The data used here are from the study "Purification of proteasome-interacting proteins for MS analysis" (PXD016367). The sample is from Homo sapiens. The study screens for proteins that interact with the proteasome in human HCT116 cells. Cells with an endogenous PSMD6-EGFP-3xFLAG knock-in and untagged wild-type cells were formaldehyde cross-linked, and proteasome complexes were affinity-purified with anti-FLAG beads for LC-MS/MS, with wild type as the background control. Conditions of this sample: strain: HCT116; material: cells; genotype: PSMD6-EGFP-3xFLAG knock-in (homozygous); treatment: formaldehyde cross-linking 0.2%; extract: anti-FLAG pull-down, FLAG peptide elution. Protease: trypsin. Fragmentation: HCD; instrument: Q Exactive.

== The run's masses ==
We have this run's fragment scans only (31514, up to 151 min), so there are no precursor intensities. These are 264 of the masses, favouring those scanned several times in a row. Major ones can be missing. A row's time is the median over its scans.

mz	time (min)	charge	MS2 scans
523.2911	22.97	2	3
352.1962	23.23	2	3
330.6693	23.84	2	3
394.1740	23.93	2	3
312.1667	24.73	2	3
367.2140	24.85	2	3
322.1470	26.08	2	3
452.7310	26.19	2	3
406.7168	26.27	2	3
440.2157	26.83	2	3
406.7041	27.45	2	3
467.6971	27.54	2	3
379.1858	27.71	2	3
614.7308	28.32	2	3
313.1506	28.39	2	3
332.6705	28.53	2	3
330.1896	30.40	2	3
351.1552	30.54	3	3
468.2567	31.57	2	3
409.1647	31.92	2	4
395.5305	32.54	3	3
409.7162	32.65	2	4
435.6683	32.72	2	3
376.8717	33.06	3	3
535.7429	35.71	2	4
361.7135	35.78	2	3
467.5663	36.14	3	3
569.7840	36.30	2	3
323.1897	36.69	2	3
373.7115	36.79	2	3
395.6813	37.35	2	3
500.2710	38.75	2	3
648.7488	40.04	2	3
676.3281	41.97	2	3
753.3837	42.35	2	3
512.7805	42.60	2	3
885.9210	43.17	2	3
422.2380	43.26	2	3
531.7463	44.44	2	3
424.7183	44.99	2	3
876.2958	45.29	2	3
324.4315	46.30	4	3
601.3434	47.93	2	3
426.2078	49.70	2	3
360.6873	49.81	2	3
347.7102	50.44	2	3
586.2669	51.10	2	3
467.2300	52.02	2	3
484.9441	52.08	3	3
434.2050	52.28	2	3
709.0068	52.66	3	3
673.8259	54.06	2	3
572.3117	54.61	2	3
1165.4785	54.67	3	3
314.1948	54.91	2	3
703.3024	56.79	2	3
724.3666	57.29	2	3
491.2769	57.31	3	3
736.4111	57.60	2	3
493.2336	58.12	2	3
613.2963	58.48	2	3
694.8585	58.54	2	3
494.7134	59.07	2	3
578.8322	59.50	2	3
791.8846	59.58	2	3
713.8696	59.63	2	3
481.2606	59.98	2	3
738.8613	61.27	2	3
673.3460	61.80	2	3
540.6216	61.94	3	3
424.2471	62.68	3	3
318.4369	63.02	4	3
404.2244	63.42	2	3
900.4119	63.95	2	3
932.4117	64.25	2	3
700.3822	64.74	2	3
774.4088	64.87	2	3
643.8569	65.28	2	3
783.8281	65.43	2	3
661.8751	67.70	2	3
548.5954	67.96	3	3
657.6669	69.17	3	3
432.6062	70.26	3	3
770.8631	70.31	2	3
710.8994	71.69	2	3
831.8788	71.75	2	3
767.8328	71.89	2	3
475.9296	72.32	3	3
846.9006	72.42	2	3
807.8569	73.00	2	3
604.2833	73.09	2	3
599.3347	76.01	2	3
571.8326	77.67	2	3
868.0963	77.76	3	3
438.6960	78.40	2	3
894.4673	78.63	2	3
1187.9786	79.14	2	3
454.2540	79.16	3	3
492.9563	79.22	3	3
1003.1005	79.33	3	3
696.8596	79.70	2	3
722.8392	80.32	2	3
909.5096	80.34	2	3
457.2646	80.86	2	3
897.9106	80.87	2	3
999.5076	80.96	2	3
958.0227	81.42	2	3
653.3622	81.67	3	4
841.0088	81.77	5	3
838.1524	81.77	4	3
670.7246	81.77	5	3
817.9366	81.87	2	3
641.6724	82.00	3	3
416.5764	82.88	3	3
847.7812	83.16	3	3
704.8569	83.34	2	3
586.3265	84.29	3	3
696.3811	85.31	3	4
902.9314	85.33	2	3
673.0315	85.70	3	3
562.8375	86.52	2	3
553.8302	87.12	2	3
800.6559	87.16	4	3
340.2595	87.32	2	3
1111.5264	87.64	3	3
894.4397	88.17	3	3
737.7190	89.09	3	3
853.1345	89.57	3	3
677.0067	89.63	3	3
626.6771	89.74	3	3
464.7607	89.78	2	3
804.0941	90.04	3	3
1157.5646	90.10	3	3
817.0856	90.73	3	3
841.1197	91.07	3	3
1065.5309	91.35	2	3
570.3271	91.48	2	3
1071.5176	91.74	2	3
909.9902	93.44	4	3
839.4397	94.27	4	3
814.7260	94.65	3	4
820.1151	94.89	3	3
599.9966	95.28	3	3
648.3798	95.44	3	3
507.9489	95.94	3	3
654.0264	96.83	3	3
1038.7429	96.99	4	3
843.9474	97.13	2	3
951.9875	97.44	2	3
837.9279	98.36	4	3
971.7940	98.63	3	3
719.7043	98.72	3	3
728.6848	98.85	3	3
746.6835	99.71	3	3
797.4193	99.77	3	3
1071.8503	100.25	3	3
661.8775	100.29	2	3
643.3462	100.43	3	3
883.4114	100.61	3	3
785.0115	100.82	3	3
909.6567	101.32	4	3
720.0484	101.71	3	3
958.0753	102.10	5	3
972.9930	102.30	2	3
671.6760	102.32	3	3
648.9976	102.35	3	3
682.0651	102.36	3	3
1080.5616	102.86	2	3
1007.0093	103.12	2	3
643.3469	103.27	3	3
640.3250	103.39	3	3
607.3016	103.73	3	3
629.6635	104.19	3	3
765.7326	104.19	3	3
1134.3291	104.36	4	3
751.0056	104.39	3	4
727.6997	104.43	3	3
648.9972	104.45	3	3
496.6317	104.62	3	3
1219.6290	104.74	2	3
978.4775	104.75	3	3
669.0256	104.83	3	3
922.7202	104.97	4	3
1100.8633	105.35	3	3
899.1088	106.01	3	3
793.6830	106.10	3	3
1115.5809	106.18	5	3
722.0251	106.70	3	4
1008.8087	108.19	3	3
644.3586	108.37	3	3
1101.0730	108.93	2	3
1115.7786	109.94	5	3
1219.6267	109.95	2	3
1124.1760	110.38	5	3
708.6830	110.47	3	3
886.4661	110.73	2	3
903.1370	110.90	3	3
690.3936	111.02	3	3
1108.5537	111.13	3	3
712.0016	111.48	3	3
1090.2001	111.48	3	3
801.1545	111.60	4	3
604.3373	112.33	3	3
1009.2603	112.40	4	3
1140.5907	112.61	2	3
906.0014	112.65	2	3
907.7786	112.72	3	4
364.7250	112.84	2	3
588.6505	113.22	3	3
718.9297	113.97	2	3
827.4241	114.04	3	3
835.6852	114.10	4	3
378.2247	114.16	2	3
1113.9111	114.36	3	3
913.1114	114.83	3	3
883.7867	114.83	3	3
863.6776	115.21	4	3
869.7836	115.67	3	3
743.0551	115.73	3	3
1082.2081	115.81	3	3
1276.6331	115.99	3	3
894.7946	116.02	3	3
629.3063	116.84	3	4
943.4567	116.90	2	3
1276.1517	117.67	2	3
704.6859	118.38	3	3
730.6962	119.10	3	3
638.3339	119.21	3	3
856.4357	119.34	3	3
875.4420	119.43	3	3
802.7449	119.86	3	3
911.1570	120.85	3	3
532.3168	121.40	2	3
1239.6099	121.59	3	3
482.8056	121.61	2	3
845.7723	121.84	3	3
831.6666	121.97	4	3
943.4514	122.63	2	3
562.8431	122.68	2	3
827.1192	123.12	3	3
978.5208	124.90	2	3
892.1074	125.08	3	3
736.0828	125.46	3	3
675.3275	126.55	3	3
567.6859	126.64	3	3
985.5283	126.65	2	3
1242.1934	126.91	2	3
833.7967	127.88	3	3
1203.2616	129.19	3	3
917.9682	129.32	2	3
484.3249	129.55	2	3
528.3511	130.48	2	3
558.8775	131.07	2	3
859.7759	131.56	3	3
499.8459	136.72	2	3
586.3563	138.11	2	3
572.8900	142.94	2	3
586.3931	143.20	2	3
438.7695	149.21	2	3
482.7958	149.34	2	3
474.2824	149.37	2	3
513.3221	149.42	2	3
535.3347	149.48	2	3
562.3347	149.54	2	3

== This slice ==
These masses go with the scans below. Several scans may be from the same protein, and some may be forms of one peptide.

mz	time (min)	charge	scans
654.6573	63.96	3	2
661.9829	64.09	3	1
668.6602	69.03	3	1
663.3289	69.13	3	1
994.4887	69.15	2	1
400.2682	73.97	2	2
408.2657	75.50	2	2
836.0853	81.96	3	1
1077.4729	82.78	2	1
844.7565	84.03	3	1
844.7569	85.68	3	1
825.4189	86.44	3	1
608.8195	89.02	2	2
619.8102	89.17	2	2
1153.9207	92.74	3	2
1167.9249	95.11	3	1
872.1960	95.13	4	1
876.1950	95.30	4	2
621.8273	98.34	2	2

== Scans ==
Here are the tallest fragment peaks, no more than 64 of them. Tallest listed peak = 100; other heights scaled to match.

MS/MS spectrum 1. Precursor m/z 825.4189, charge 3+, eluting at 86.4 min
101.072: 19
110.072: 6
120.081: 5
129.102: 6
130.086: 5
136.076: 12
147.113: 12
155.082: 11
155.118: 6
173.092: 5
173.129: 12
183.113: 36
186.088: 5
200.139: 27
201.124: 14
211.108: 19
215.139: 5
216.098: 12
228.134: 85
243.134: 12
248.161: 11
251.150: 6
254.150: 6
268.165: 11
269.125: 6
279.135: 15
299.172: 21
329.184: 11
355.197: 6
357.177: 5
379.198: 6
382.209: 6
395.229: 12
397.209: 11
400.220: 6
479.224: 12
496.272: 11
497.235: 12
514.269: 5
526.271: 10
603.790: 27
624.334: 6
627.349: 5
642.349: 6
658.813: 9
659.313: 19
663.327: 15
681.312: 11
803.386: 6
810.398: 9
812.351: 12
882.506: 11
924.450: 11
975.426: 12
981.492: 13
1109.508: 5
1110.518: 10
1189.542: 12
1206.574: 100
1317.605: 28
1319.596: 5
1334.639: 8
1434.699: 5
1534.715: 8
Peak annotations: 101.07 Imm-Q | 110.07 Imm-H | 120.08 Imm-F | 129.10 y1-H2O+ | 130.09 y1-NH3+ | 147.11 y1+ | 155.08 int(PG) | 173.09 int(AT) | 173.13 int(TV-CO) | 183.11 int(TV-H2O) | 186.09 int(NA) | 200.14 a2+ | 201.12 int(TV) | 211.11 b2-NH3+ | 215.14 int(IE-CO) | 216.10 int(TN) | 228.13 b2+ | 243.13 int(IE) | 248.16 y2+ | 299.17 b3+ | 329.18 int(TNI) | 357.18 int(NIE) | 382.21 b4-H2O+ | 395.23 y3+ | 400.22 b4+ | 497.24 b5-NH3+ | 526.27 y4+ | 603.79 y10++ | 627.35 b6+ | 658.81 y11-H2O++ | 659.31 y11-NH3++ | 663.33 y5+ | 681.31 int(PGQNFH) | 810.40 y6+ | 1189.54 y10-NH3+ | 1206.57 y10+ | 1317.61 y11-NH3+ | 1334.64 y11+
Shortlist: {"LNATNIELATVQPGQNFHMFTK": "99%"}
Protein: Proteasome subunit alpha type-5 (PSMA5, P28066)

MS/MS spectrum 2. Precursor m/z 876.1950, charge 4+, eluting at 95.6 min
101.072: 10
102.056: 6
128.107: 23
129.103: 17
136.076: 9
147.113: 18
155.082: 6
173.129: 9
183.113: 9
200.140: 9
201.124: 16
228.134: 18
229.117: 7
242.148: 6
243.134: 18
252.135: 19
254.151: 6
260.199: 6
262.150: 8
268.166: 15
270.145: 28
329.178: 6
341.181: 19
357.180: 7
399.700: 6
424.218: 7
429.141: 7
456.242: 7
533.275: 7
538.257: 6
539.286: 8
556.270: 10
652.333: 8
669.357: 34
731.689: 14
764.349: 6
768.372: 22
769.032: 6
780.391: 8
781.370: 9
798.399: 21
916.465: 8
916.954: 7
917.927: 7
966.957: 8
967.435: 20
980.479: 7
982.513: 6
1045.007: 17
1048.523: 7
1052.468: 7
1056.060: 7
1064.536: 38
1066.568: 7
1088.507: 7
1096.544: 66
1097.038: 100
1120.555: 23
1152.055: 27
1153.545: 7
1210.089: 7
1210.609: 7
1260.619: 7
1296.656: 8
Peak annotations: 101.07 Imm-Q | 102.06 Imm-E | 128.11 a1+ | 129.10 y1-H2O+ | 147.11 y1+ | 242.15 a2+ | 252.14 b2-H2O+ | 260.20 y2+ | 270.15 b2+ | 341.18 b3+ | 424.22 b4-H2O+ | 538.26 b5-H2O+ | 556.27 b5+ | 652.33 b6-NH3+ | 669.36 b6+ | 780.39 b7-H2O+ | 781.37 b7-NH3+ | 798.40 b7+ | 982.51 b9+ | 1048.52 b27+++ | 1064.54 y18-CH4SO++ | 1096.54 y18++ | 1097.04 y18++ M+1 | 1152.06 y19-NH3++ | 1210.09 y20++ | 1260.62 y21++
Shortlist: {"(+42.01)-LNATNIELATVQPGQNFHM(+15.99)FTKEELEEVIK": "25%", "(+42.01)-LNATNIELATVQP(+15.99)GQNFHMFTKEELEEVIK": "5%"}
These differ only in where the modification sits.
Protein: Proteasome subunit alpha type-5 (PSMA5, P28066), if the peptide is right

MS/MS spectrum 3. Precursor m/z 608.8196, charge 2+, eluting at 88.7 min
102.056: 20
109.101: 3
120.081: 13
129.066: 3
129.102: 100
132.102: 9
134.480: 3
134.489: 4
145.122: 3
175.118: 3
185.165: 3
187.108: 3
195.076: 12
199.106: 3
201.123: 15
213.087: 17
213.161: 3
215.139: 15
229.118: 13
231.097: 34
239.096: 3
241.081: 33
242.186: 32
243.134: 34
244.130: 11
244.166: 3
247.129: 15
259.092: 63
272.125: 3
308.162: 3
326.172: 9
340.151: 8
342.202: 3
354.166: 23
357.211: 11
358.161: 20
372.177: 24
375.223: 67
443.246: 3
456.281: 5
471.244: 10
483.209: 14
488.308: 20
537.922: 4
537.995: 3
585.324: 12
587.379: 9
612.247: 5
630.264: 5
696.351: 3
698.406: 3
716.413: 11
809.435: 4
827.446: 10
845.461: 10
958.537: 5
Peak annotations: 102.06 a1+ | 132.10 y1+ | 185.17 int(VI-CO) | 213.16 int(VI) | 215.14 int(EL-CO) | 229.12 y2-H2O+ | 231.10 a2+ | 241.08 b2-H2O+ | 242.19 int(IK) | 243.13 int(EL) | 244.13 int(KD) | 247.13 y2+ | 259.09 b2+ | 340.15 int(EEV-H2O) | 342.20 int(EVI) | 354.17 b3-H2O+ | 357.21 y3-H2O+ | 358.16 int(EEV) | 372.18 b3+ | 375.22 y3+ | 456.28 int(VIKD) | 471.24 int(LEEV) | 483.21 b4-H2O+ | 488.31 y4+ | 587.38 y5+ | 612.25 b5-H2O+ | 630.26 b5+ | 698.41 y6-H2O+ | 716.41 y6+ | 827.45 y7-H2O+ | 845.46 y7+ | 958.54 y8+
Shortlist: {"EELEEVIKDI": "99%"}
Protein: Proteasome subunit alpha type-5 (PSMA5, P28066)

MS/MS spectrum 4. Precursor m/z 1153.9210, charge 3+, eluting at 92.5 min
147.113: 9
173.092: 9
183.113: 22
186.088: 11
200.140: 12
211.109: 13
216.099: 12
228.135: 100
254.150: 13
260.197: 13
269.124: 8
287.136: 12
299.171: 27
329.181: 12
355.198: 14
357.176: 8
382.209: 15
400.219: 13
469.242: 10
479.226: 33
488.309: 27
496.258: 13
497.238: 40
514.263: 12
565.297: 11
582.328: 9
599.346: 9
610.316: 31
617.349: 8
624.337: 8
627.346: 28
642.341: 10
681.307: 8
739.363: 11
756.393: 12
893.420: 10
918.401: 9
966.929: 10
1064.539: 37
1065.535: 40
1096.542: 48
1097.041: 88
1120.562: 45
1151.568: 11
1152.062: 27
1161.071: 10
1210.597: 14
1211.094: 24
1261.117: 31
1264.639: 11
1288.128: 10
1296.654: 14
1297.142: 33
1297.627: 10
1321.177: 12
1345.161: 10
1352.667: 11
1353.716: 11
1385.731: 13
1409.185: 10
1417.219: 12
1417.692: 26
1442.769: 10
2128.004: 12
Against scan 1, the neutral mass is about 985.51 Da heavier. Shared peaks include that scan's b2+, b3+, b4+, b6+ and y1+. Moved by the same mass, divided by the ion's charge: scan 1's y10++ to 1096.54 (y18++ here).
Peak annotations: 147.11 y1+ | 173.09 int(AT) | 186.09 int(NA) | 200.14 a2+ | 211.11 b2-NH3+ | 216.10 int(TN) | 228.14 b2+ | 260.20 y2+ | 269.12 int(NAT-H2O) | 287.14 int(NAT) | 299.17 b3+ | 329.18 int(TNI) | 357.18 int(NIE) | 382.21 b4-H2O+ | 400.22 b4+ | 488.31 y4+ | 496.26 b5-H2O+ | 497.24 b5-NH3+ | 514.26 b5+ | 599.35 y5-H2O+ | 610.32 b6-NH3+ | 617.35 y5+ | 627.35 b6+ | 681.31 int(PGQNFH) | 739.36 b7-NH3+ | 756.39 b7+ | 1064.54 y18-CH4SO++ | 1096.54 y18++ | 1097.04 y18++ M+1 | 1151.57 y19-H2O++ | 1152.06 y19-NH3++ | 1417.22 y24++
Shortlist: {"LNATNIELATVQPGQNFHM(+15.99)FTKEELEEVIK": "90%"}
Protein: Proteasome subunit alpha type-5 (PSMA5, P28066)

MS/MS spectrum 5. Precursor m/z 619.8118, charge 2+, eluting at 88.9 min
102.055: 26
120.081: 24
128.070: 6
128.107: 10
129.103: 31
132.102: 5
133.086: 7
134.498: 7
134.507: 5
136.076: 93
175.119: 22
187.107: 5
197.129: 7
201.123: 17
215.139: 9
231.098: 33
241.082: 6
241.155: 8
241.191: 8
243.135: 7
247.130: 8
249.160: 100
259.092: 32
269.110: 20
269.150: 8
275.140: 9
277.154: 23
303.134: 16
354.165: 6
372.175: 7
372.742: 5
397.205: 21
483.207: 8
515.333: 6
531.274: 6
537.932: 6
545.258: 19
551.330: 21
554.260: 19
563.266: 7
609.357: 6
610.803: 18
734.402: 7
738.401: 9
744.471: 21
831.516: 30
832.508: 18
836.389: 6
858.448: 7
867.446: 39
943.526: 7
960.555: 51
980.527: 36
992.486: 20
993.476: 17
Compared with scan 3, this peptide measures about 21.98 Da heavier. Shared peaks include scan 3's b2+, b3+ and y1+. Shifted by that mass: that scan's y2+ to 269.11, y3+ to 397.21, y5+ to 609.36, y6+ to 738.40, y7+ to 867.45.
Peak annotations: 102.06 a1+ | 132.10 y1+ | 231.10 a2+ | 241.08 b2-H2O+ | 259.09 b2+ | 269.11 y2+ | 354.17 b3-H2O+ | 372.18 b3+ | 397.21 y3+ | 483.21 b4-H2O+ | 545.26 b9-H2O++ | 554.26 b9++ | 609.36 y5+ | 610.80 p-H2O++ | 738.40 y6+ | 867.45 y7+ | 980.53 y8+
Shortlist: {"EELEEVIKDI + a sodium ion in place of a proton (+21.982 Da) (site open)": "90%"}
Protein: Proteasome subunit alpha type-5 (PSMA5, P28066)

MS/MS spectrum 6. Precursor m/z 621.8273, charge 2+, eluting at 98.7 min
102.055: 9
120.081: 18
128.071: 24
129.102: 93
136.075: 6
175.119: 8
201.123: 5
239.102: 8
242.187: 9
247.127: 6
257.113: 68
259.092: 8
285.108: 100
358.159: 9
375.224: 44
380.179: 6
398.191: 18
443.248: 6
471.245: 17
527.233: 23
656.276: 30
Compared with scan 3, this peptide measures about 26.02 Da heavier. The peaks in common include scan 3's y2+ and y3+. Moved by the same mass: scan 3's b2+ to 285.11, b3+ to 398.19, b5+ to 656.28.
Peak annotations: 102.06 Imm-E | 128.07 a1+ | 242.19 int(IK) | 247.13 y2+ | 257.11 a2+ | 259.09 int(EE) | 285.11 b2+ | 358.16 int(EEV) | 375.22 y3+ | 380.18 b3-H2O+ | 398.19 b3+ | 471.25 int(LEEV) | 527.23 b4+ | 656.28 b5+
Shortlist: {"(+26.02)-EELEEVIKDI": "90%"}
Protein: Proteasome subunit alpha type-5 (PSMA5, P28066)

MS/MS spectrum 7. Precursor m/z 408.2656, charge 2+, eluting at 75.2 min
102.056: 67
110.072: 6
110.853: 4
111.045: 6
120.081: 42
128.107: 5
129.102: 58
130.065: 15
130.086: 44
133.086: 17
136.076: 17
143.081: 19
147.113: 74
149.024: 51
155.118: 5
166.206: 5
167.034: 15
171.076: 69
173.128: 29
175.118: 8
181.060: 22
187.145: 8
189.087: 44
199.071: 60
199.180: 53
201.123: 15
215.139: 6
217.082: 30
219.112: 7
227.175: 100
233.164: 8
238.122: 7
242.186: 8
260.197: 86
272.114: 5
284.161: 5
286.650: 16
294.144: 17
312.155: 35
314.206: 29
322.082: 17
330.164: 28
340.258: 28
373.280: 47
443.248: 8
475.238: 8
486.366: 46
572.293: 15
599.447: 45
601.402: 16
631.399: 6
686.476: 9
Peak annotations: 102.06 a1+ | 129.10 y1-H2O+ | 130.09 y1-NH3+ | 147.11 y1+ | 173.13 int(SL-CO) | 189.09 a2+ | 199.07 b2-H2O+ | 199.18 int(LI-CO) | 201.12 int(SL) | 217.08 b2+ | 227.18 int(LI) | 242.19 y2-H2O+ | 260.20 y2+ | 312.16 b3-H2O+ | 314.21 int(SLI) | 330.16 b3+ | 340.26 int(LII) | 373.28 y3+ | 443.25 b4+ | 486.37 y4+ | 599.45 y5+ | 686.48 y6+
Shortlist: {"(+42.01)-SSLIILK": "90%"}
Protein: Proteasome subunit alpha type-5 (PSMA5, P28066) (or a close relative)

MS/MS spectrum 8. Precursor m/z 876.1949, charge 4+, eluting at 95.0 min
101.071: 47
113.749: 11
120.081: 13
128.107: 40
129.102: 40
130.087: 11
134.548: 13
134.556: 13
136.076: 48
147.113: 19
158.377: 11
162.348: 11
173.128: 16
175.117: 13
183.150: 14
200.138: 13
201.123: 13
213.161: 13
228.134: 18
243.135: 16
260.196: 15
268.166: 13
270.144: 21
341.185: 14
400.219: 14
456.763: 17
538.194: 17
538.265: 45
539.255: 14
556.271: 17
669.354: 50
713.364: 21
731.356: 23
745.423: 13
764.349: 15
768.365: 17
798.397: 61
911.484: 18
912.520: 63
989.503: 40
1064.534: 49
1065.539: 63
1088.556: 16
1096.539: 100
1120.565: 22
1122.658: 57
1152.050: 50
Peak annotations: 101.07 Imm-Q | 120.08 Imm-F | 128.11 a1+ | 129.10 y1-H2O+ | 130.09 y1-NH3+ | 147.11 y1+ | 173.13 int(TV-CO) | 200.14 int(NI-CO) | 201.12 int(TV) | 213.16 int(VI) | 228.13 int(NI) | 243.14 int(IE) | 260.20 y2+ | 270.14 b2+ | 341.19 b3+ | 400.22 int(ATNI) | 538.27 b5-H2O+ | 556.27 b5+ | 669.35 b6+ | 731.36 y18+++ | 798.40 b7+ | 911.48 b8+ | 1064.53 y18-CH4SO++ | 1096.54 y18++ | 1152.05 y19-NH3++
Shortlist: {"(+42.01)-LNATNIELATVQPGQNFHM(+15.99)FTKEELEEVIK": "30%", "(+42.01)-LNATNIELATVQP(+15.99)GQNFHMFTKEELEEVIK": "10%"}
These differ only in where the modification sits.
Protein: Proteasome subunit alpha type-5 (PSMA5, P28066), if the peptide is right

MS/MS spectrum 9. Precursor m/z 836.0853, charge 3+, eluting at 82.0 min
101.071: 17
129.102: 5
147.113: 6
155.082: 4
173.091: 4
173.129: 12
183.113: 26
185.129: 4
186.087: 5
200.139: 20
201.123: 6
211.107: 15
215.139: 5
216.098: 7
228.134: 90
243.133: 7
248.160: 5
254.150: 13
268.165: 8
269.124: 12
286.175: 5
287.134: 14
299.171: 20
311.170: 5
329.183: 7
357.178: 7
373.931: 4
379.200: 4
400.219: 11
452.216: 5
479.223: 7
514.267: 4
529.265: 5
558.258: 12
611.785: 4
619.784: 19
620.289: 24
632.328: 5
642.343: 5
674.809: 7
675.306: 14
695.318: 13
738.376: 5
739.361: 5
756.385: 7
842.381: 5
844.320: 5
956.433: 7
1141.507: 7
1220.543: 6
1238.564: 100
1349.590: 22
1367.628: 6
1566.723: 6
Against scan 1, this peptide measures about 32.00 Da heavier. The peaks in common include that scan's b2+, b3+, b4+, y1+ and y2+. Moved by the same mass, divided by the ion's charge: scan 1's y4+ to 558.26, y5+ to 695.32, y6+ to 842.38, y10+ to 1238.56, y10++ to 619.78.
Peak annotations: 101.07 Imm-Q | 129.10 y1-H2O+ | 147.11 y1+ | 155.08 int(PG) | 173.09 int(AT) | 173.13 int(TV-CO) | 183.11 int(TV-H2O) | 185.13 int(LA) | 186.09 int(NA) | 200.14 a2+ | 201.12 int(TV) | 211.11 b2-NH3+ | 215.14 int(IE-CO) | 216.10 int(TN) | 228.13 b2+ | 243.13 int(IE) | 248.16 y2+ | 268.17 int(LAT-H2O) | 269.12 int(NAT-H2O) | 286.18 int(LAT) | 287.13 int(NAT) | 299.17 b3+ | 311.17 int(TNI-H2O) | 329.18 int(TNI) | 357.18 int(NIE) | 400.22 b4+ | 514.27 b5+ | 558.26 y4+ | 619.78 y10++ | 620.29 y10++ M+1 | 674.81 y11-H2O++ | 675.31 y11-NH3++ | 695.32 y5+ | 738.38 b7-H2O+ | 739.36 b7-NH3+ | 756.39 b7+ | 842.38 y6+ | 956.43 y7+ | 1141.51 y9+ | 1220.54 y10-H2O+ | 1238.56 y10+ | 1349.59 y11-NH3+ | 1566.72 y13+
Shortlist: {"LNATNIELATVQPGQNFHM(+31.99)FTK": "85%"}
Protein: Proteasome subunit alpha type-5 (PSMA5, P28066)

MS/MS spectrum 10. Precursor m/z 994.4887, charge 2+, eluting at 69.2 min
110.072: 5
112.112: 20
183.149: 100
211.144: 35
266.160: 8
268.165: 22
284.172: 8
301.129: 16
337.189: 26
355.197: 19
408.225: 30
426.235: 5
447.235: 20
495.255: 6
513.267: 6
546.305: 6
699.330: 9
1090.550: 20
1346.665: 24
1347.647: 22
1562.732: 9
Peak annotations: 110.07 Imm-H | 183.15 a2+ | 211.14 b2+ | 266.16 y2-H2O+ | 268.17 b3+ | 284.17 y2+ | 301.13 int(YH) | 337.19 b4-H2O+ | 355.20 b4+ | 408.23 b5-H2O+ | 426.24 b5+ | 447.24 y3+ | 495.26 b6-H2O+ | 513.27 b6+ | 546.31 y4+ | 699.33 b8+ | 1090.55 y9+ | 1346.67 y12+ | 1562.73 y14+
Shortlist: {"(+26.02)-AIGSASEGAQSSLQEVYHK": "90%"}
Protein: Proteasome subunit alpha type-5 (PSMA5, P28066)

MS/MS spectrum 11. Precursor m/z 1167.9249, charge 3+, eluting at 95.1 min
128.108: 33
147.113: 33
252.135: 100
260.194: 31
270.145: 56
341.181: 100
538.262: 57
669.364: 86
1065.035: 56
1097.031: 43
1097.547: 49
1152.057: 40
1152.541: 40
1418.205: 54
Peak annotations: 128.11 a1+ | 147.11 y1+ | 252.14 b2-H2O+ | 260.19 y2+ | 270.15 b2+ | 341.18 b3+ | 538.26 b5-H2O+ | 669.36 b6+ | 1152.06 y19-NH3++
Shortlist: {"(+42.01)-LNATNIELATVQPGQNFHM(+15.99)FTKEELEEVIK": "30%", "(+42.01)-LNATNIELATVQP(+15.99)GQNFHMFTKEELEEVIK": "10%"}
These differ only in where the modification sits.
Protein: Proteasome subunit alpha type-5 (PSMA5, P28066), if the peptide is right

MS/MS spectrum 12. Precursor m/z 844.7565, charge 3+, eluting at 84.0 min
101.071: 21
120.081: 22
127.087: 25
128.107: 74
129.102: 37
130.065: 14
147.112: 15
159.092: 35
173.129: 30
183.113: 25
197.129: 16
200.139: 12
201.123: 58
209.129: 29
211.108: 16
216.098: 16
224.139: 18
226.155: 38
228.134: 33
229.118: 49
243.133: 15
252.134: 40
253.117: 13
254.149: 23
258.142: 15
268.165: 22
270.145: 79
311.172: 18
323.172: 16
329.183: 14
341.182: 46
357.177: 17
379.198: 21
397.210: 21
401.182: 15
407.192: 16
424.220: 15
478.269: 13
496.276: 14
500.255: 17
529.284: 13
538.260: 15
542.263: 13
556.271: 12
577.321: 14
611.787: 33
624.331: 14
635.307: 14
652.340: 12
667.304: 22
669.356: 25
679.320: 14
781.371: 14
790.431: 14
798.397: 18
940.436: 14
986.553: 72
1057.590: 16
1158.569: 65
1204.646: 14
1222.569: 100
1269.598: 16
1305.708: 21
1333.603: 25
Peak annotations: 101.07 Imm-Q | 120.08 Imm-F | 128.11 a1+ | 129.10 y1-H2O+ | 147.11 y1+ | 252.13 b2-H2O+ | 253.12 b2-NH3+ | 270.15 b2+ | 311.17 int(TNI-H2O) | 323.17 b3-H2O+ | 329.18 int(TNI) | 341.18 b3+ | 357.18 int(NIE) | 424.22 b4-H2O+ | 478.27 y4-CH4SO+ | 538.26 b5-H2O+ | 542.26 y4+ | 556.27 b5+ | 611.79 y10++ | 667.30 y11-NH3++ | 669.36 b6+ | 679.32 y5+ | 781.37 b7-NH3+ | 798.40 b7+ | 940.44 y7+ | 1158.57 y10-CH4SO+ | 1222.57 y10+ | 1333.60 y11-NH3+
Shortlist: {"(+42.01)-LNATNIELATVQPGQNFHM(+15.99)FTK": "35%"}
Protein: Proteasome subunit alpha type-5 (PSMA5, P28066), if the peptide is right

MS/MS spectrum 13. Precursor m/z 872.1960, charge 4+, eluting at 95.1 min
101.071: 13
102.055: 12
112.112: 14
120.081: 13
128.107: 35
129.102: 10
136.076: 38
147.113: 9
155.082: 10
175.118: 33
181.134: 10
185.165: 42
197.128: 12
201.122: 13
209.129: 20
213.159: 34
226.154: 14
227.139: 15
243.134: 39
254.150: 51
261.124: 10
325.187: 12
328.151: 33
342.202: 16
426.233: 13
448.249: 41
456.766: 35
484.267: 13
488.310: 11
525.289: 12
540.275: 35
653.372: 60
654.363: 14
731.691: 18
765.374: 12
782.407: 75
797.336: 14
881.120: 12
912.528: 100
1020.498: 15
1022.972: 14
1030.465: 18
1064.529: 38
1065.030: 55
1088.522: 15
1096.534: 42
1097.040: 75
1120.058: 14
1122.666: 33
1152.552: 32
Peak annotations: 101.07 Imm-Q | 102.06 Imm-E | 112.11 a1+ | 120.08 Imm-F | 129.10 y1-H2O+ | 147.11 y1+ | 226.15 a2+ | 254.15 b2+ | 325.19 b3+ | 342.20 int(EVI) | 426.23 b4+ | 488.31 y4+ | 540.28 b5+ | 653.37 b6+ | 765.37 b7-NH3+ | 782.41 b7+ | 1096.53 y18++ | 1097.04 y18++ M+1
Shortlist: {"(+26.02)-LNATNIELATVQPGQNFHM(+15.99)FTKEELEEVIK": "30%", "(+26.02)-LNATNIELATVQP(+15.99)GQNFHMFTKEELEEVIK": "10%"}
These differ only in where the modification sits.
Protein: Proteasome subunit alpha type-5 (PSMA5, P28066), if the peptide is right

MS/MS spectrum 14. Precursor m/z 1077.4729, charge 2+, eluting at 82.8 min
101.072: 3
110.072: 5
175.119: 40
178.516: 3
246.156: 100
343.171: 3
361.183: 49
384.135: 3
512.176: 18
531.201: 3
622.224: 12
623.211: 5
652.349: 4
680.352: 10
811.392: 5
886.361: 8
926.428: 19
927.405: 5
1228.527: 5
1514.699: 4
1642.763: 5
Peak annotations: 101.07 Imm-Q | 110.07 Imm-H | 175.12 y1+ | 246.16 y2+ | 343.17 y3-H2O+ | 361.18 y3+ | 384.14 int(HMD) | 512.18 y4+ | 531.20 int(FHMD) | 622.22 y5-H2O+ | 623.21 y5-NH3+ | 680.35 b6+ | 811.39 b7+ | 926.43 b8+ | 927.41 y16-H2O++ | 1228.53 y11+ | 1514.70 b14+ | 1642.76 b15+
Shortlist: {"GPQLFHMDPSGTFVQC(+47.98)DAR": "90%"}
Protein: Proteasome subunit alpha type-5 (PSMA5, P28066)

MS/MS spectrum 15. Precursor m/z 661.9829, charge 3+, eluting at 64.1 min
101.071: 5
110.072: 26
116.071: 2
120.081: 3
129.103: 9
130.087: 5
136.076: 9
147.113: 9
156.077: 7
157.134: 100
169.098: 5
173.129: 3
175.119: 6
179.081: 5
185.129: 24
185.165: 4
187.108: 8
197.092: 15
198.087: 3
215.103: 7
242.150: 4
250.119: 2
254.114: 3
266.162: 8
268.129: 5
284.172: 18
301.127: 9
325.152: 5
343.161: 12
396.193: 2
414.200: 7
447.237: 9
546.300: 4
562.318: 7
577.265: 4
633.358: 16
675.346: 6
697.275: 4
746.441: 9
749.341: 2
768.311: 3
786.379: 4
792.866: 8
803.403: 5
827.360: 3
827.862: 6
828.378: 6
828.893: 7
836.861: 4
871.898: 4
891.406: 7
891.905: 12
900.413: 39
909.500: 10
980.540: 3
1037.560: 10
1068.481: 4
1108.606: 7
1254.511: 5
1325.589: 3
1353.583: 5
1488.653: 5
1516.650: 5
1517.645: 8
Against scan 10, the neutral mass is about 4.04 Da lighter. Shared peaks include scan 10's y2+, y3+ and y4+.
Peak annotations: 101.07 Imm-Q | 110.07 Imm-H | 129.10 y1-H2O+ | 130.09 y1-NH3+ | 136.08 Imm-Y | 147.11 y1+ | 157.13 a2+ | 185.13 b2+ | 242.15 b3+ | 266.16 y2-H2O+ | 284.17 y2+ | 301.13 int(YH) | 447.24 y3+ | 546.30 y4+ | 675.35 y5+ | 749.34 y13++ | 786.38 y6-NH3+ | 792.87 y14++ | 803.40 y6+ | 828.38 y15++ | 871.90 y16++ | 891.41 y17-H2O++ | 891.91 y17-NH3++ | 900.41 y17++
Shortlist: {"AIGSASEGAQSSLQEVYHK plus a sodium ion in place of a proton (+21.982 Da), site not determined": "90%"}
Protein: Proteasome subunit alpha type-5 (PSMA5, P28066)

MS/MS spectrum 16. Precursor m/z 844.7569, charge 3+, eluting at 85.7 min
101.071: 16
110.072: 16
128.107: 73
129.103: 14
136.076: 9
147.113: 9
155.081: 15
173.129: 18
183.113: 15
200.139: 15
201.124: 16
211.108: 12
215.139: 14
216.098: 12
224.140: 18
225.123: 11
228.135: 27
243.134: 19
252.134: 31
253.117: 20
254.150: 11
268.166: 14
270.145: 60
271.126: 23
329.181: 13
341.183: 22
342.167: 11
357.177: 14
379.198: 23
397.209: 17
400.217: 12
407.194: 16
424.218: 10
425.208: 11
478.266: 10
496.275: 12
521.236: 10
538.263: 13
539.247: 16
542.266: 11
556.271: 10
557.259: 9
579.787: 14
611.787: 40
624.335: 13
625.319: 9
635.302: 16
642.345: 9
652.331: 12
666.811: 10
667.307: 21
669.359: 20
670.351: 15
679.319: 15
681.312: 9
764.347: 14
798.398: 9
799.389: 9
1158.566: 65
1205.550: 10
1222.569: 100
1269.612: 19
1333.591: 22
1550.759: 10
Peak annotations: 101.07 Imm-Q | 110.07 Imm-H | 128.11 a1+ | 129.10 y1-H2O+ | 147.11 y1+ | 155.08 int(PG) | 173.13 int(TV-CO) | 183.11 int(TV-H2O) | 200.14 int(NI-CO) | 201.12 int(TV) | 215.14 int(IE-CO) | 216.10 int(TN) | 225.12 int(IE-H2O) | 228.14 int(NI) | 243.13 int(IE) | 252.13 b2-H2O+ | 253.12 b2-NH3+ | 270.15 b2+ | 329.18 int(TNI) | 341.18 b3+ | 357.18 int(NIE) | 400.22 int(ATNI) | 424.22 b4-H2O+ | 425.21 b4-NH3+ | 478.27 y4-CH4SO+ | 538.26 b5-H2O+ | 539.25 b5-NH3+ | 542.27 y4+ | 556.27 b5+ | 579.79 y10-CH4SO++ | 611.79 y10++ | 652.33 b6-NH3+ | 666.81 y11-H2O++ | 667.31 y11-NH3++ | 669.36 b6+ | 679.32 y5+ | 681.31 int(PGQNFH) | 798.40 b7+ | 1158.57 y10-CH4SO+ | 1205.55 y10-NH3+ | 1222.57 y10+ | 1333.59 y11-NH3+ | 1550.76 y13+
Shortlist: {"(+42.01)-LNATNIELATVQPGQNFHM(+15.99)FTK": "35%"}
Protein: Proteasome subunit alpha type-5 (PSMA5, P28066), if the peptide is right

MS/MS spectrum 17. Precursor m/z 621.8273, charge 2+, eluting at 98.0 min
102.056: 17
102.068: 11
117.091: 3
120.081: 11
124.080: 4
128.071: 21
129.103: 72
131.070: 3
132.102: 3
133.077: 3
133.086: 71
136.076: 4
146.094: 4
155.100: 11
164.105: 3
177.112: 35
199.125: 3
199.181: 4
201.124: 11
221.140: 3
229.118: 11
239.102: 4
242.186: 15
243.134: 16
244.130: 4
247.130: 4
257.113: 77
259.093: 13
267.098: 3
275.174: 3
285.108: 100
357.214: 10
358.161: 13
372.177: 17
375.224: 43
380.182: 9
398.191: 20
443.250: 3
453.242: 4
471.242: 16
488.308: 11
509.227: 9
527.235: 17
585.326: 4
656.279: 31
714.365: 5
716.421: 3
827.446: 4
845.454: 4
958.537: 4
The same precursor as scan 6. Recurring here: scan 6's b2+, b3+, b4+, b5+, y2+ and y3+.
Peak annotations: 102.06 Imm-E | 128.07 a1+ | 132.10 y1+ | 229.12 y2-H2O+ | 242.19 int(IK) | 243.13 int(EL) | 244.13 int(KD) | 247.13 y2+ | 257.11 a2+ | 259.09 int(EE) | 267.10 b2-H2O+ | 285.11 b2+ | 357.21 y3-H2O+ | 358.16 int(EEV) | 372.18 int(ELE) | 375.22 y3+ | 380.18 b3-H2O+ | 398.19 b3+ | 471.24 int(LEEV) | 488.31 y4+ | 509.23 b4-H2O+ | 527.24 b4+ | 656.28 b5+ | 716.42 y6+ | 827.45 y7-H2O+ | 845.45 y7+ | 958.54 y8+
Shortlist: {"(+26.02)-EELEEVIKDI": "90%"}
Protein: Proteasome subunit alpha type-5 (PSMA5, P28066)

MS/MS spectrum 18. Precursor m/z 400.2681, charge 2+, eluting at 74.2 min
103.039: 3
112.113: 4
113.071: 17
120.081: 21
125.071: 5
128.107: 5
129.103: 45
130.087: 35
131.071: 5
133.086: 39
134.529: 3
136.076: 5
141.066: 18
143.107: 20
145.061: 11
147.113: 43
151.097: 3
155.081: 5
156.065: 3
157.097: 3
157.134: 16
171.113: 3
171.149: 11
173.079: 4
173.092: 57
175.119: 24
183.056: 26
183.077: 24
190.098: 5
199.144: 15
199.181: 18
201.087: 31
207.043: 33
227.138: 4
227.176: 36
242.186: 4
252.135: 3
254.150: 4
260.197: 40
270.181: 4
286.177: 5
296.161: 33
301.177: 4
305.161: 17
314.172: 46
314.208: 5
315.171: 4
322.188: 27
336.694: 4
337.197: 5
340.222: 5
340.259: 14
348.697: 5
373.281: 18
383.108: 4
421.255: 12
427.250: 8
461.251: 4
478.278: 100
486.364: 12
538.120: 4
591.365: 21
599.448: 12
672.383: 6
Against scan 7, the neutral mass is about 16.00 Da lighter. The peaks in common include scan 7's y1+, y2+, y3+, y4+ and y5+. Moved by the same mass: scan 7's b2+ to 201.09, b3+ to 314.17.
Peak annotations: 129.10 y1-H2O+ | 130.09 y1-NH3+ | 147.11 y1+ | 173.09 a2+ | 183.08 b2-H2O+ | 201.09 b2+ | 242.19 y2-H2O+ | 260.20 y2+ | 286.18 a3+ | 296.16 b3-H2O+ | 314.17 b3+ | 314.21 int(SLI) | 340.26 int(LII) | 373.28 y3+ | 486.36 y4+ | 599.45 y5+
Shortlist: {"(+26.02)-SSLIILK": "90%"}
Protein: Proteasome subunit alpha type-5 (PSMA5, P28066) (or a close relative)

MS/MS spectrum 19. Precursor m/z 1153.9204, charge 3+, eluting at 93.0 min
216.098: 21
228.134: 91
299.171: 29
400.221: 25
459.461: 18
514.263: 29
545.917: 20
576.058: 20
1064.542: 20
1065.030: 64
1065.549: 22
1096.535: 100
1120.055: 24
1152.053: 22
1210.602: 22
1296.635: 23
The same precursor as scan 4. The peaks in common include that scan's b2+, b3+, b4+, b5+ and y18++.
Peak annotations: 216.10 int(TN) | 228.13 b2+ | 299.17 b3+ | 400.22 b4+ | 514.26 b5+ | 1064.54 y18-CH4SO++ | 1096.54 y18++ | 1152.05 y19-NH3++
Shortlist: {"LNATNIELATVQPGQNFHM(+15.99)FTKEELEEVIK": "60%"}
Protein: Proteasome subunit alpha type-5 (PSMA5, P28066), if the peptide is right

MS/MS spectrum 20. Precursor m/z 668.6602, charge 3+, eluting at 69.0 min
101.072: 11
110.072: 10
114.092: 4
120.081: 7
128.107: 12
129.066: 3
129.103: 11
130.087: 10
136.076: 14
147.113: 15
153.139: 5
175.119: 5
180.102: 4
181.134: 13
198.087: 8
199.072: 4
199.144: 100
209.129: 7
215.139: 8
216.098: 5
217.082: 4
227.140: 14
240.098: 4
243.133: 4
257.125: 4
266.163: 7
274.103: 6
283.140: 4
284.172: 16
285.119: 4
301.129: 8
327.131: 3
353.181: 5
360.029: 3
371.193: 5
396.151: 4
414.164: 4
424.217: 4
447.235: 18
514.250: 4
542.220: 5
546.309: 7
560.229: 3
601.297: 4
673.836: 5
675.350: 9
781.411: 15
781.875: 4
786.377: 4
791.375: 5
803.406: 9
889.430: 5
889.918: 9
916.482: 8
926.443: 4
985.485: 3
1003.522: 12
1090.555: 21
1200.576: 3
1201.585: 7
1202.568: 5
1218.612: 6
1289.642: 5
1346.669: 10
Compared with scan 10, this peptide measures about 16.00 Da heavier. Recurring here: that scan's y2+, y3+, y4+, y9+ and y12+. Moved by the same mass: that scan's b2+ to 227.14, b4+ to 371.19.
Peak annotations: 101.07 Imm-Q | 110.07 Imm-H | 129.07 int(GA) | 129.10 y1-H2O+ | 130.09 y1-NH3+ | 136.08 Imm-Y | 147.11 y1+ | 198.09 int(QS-H2O) | 199.07 int(SE-H2O) | 199.14 a2+ | 209.13 b2-H2O+ | 216.10 int(QS) | 217.08 int(SE) | 227.14 b2+ | 257.13 int(GAQ) | 266.16 y2-H2O+ | 274.10 int(SEG) | 284.17 y2+ | 301.13 int(YH) | 353.18 b4-H2O+ | 371.19 b4+ | 424.22 b5-H2O+ | 447.24 y3+ | 546.31 y4+ | 601.30 y10-NH3++ | 673.84 y12++ | 675.35 y5+ | 781.88 y14++ | 803.41 y6+ | 889.43 y17++ | 916.48 y7+ | 1003.52 y8+ | 1090.56 y9+ | 1201.59 b13+ | 1218.61 y10+ | 1289.64 y11+ | 1346.67 y12+
Shortlist: {"(+42.01)-AIGSASEGAQSSLQEVYHK": "80%"}
Protein: Proteasome subunit alpha type-5 (PSMA5, P28066), if the peptide is right

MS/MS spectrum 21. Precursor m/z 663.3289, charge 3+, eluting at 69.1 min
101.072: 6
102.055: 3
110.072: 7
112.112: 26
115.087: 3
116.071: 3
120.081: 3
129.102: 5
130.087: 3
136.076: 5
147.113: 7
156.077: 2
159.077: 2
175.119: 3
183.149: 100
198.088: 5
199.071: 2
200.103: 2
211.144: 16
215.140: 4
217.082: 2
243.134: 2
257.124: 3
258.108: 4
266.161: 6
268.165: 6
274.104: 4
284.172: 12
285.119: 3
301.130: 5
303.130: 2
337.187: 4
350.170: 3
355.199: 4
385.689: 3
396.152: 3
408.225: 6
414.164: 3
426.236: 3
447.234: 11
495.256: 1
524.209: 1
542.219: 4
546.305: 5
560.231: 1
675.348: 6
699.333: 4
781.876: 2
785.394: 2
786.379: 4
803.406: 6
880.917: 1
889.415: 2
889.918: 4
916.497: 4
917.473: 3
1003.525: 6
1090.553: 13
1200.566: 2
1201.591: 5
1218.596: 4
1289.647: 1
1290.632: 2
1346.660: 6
The same neutral mass as scan 10, in a different charge state and at about the same time. Recurring here: that scan's b4+, b5+, b8+, y2+, y3+, y4+, y9+ and y12+.
Peak annotations: 101.07 Imm-Q | 102.06 Imm-E | 110.07 Imm-H | 129.10 y1-H2O+ | 130.09 y1-NH3+ | 136.08 Imm-Y | 147.11 y1+ | 159.08 int(SA) | 183.15 a2+ | 199.07 int(SE-H2O) | 200.10 int(AQ) | 211.14 b2+ | 217.08 int(SE) | 257.12 int(GAQ) | 258.11 int(QE) | 266.16 y2-H2O+ | 268.17 b3+ | 274.10 int(SEG) | 284.17 y2+ | 285.12 int(QSS-H2O) | 301.13 int(YH) | 303.13 int(QSS) | 337.19 b4-H2O+ | 355.20 b4+ | 408.23 b5-H2O+ | 426.24 b5+ | 447.23 y3+ | 495.26 b6-H2O+ | 546.31 y4+ | 675.35 y5+ | 699.33 b8+ | 781.88 y14++ | 785.39 y6-H2O+ | 786.38 y6-NH3+ | 803.41 y6+ | 880.92 y17-NH3++ | 889.42 y17++ | 916.50 y7+ | 1003.53 y8+ | 1090.55 y9+ | 1201.59 y10-NH3+ | 1218.60 y10+ | 1289.65 y11+ | 1346.66 y12+
Shortlist: {"(+26.02)-AIGSASEGAQSSLQEVYHK": "85%"}
Protein: Proteasome subunit alpha type-5 (PSMA5, P28066)

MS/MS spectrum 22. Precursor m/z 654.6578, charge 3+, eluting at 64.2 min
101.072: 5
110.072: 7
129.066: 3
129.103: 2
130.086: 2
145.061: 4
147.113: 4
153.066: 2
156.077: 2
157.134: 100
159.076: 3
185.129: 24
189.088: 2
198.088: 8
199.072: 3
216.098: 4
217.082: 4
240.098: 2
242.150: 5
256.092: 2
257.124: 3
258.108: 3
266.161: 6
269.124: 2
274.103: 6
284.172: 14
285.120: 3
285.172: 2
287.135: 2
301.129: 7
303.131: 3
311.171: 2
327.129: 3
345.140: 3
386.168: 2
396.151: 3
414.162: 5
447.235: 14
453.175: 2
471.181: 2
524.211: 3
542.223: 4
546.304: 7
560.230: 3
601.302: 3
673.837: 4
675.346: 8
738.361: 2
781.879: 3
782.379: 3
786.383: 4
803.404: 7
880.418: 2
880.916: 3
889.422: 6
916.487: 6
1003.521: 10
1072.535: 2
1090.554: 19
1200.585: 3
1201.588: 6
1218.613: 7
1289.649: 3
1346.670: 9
Relative to scan 15, this peptide measures about 21.98 Da lighter. Recurring here: scan 15's b2+, b3+, y1+, y2+, y3+, y4+, y5+ and y6+. Moved by the same mass, divided by the ion's charge: scan 15's y13++ to 738.36, y14++ to 781.88, y17++ to 889.42.
Peak annotations: 101.07 Imm-Q | 110.07 Imm-H | 129.07 int(GA) | 129.10 y1-H2O+ | 130.09 y1-NH3+ | 145.06 int(GS) | 147.11 y1+ | 157.13 a2+ | 159.08 int(SA) | 185.13 b2+ | 189.09 int(SE-CO) | 198.09 int(QS-H2O) | 199.07 int(SE-H2O) | 216.10 int(QS) | 217.08 int(SE) | 240.10 int(QE-H2O) | 242.15 b3+ | 256.09 int(SEG-H2O) | 257.12 int(GAQ) | 258.11 int(QE) | 266.16 y2-H2O+ | 269.12 int(AQS-H2O) | 274.10 int(SEG) | 284.17 y2+ | 285.12 int(QSS-H2O) | 287.14 int(AQS) | 301.13 int(YH) | 303.13 int(QSS) | 311.17 b4-H2O+ | 345.14 int(ASEG) | 386.17 int(EGAQ) | 447.24 y3+ | 546.30 y4+ | 601.30 y10-NH3++ | 673.84 y12++ | 675.35 y5+ | 738.36 y13++ | 781.88 y14++ | 782.38 y14++ M+1 | 786.38 y6-NH3+ | 803.40 y6+ | 880.42 y17-H2O++ | 880.92 y17-NH3++ | 889.42 y17++ | 916.49 y7+ | 1003.52 y8+ | 1072.54 y9-H2O+ | 1090.55 y9+ | 1201.59 y10-NH3+ | 1218.61 y10+ | 1289.65 y11+ | 1346.67 y12+
Shortlist: {"AIGSASEGAQSSLQEVYHK": "99%"}
Protein: Proteasome subunit alpha type-5 (PSMA5, P28066)

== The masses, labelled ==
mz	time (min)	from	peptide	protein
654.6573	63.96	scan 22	AIGSASEGAQSSLQEVYHK	PSMA5
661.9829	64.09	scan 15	AIGSASEGAQSSLQEVYHK, carrying a sodium ion in place of a proton (+21.982 Da) at an undetermined site	PSMA5
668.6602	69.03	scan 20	(+42.01)-AIGSASEGAQSSLQEVYHK (uncertain)	PSMA5, if the peptide is right
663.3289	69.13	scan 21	(+26.02)-AIGSASEGAQSSLQEVYHK	PSMA5
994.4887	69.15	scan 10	(+26.02)-AIGSASEGAQSSLQEVYHK	PSMA5
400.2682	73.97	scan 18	(+26.02)-SSLIILK	PSMA5 (or a close relative)
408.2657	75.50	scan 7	(+42.01)-SSLIILK	PSMA5 (or a close relative)
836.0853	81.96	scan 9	LNATNIELATVQPGQNFHM(+31.99)FTK	PSMA5
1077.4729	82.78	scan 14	GPQLFHMDPSGTFVQC(+47.98)DAR	PSMA5
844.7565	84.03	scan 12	(+42.01)-LNATNIELATVQPGQNFHM(+15.99)FTK (only a guess)	PSMA5, if the peptide is right
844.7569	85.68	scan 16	(+42.01)-LNATNIELATVQPGQNFHM(+15.99)FTK (only a guess)	PSMA5, if the peptide is right
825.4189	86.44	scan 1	LNATNIELATVQPGQNFHMFTK	PSMA5
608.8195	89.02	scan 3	EELEEVIKDI	PSMA5
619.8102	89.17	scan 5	EELEEVIKDI + a sodium ion in place of a proton (+21.982 Da) (site open)	PSMA5
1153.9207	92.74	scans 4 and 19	LNATNIELATVQPGQNFHM(+15.99)FTKEELEEVIK	PSMA5
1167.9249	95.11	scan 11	(+42.01)-LNATNIELATVQPGQNFHM(+15.99)FTKEELEEVIK (only a guess)	PSMA5, if the peptide is right
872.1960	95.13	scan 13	(+26.02)-LNATNIELATVQPGQNFHM(+15.99)FTKEELEEVIK (only a guess)	PSMA5, if the peptide is right
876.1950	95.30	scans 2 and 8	(+42.01)-LNATNIELATVQPGQNFHM(+15.99)FTKEELEEVIK (only a guess)	PSMA5, if the peptide is right
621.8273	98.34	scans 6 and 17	(+26.02)-EELEEVIKDI	PSMA5

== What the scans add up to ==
- Scans 1, 3, 4, 5, 6, 7, 9, 10, 14, 15, 17, 18, 21 and 22: 6 peptides of Proteasome subunit alpha type-5 (PSMA5, P28066). These scans cover residues 150-187, 197-203 and 210-241 of its 241 residues. 1 of the peptides could also come from a close relative. Scans 2, 8, 11, 12, 13, 16, 19 and 20 may belong here too.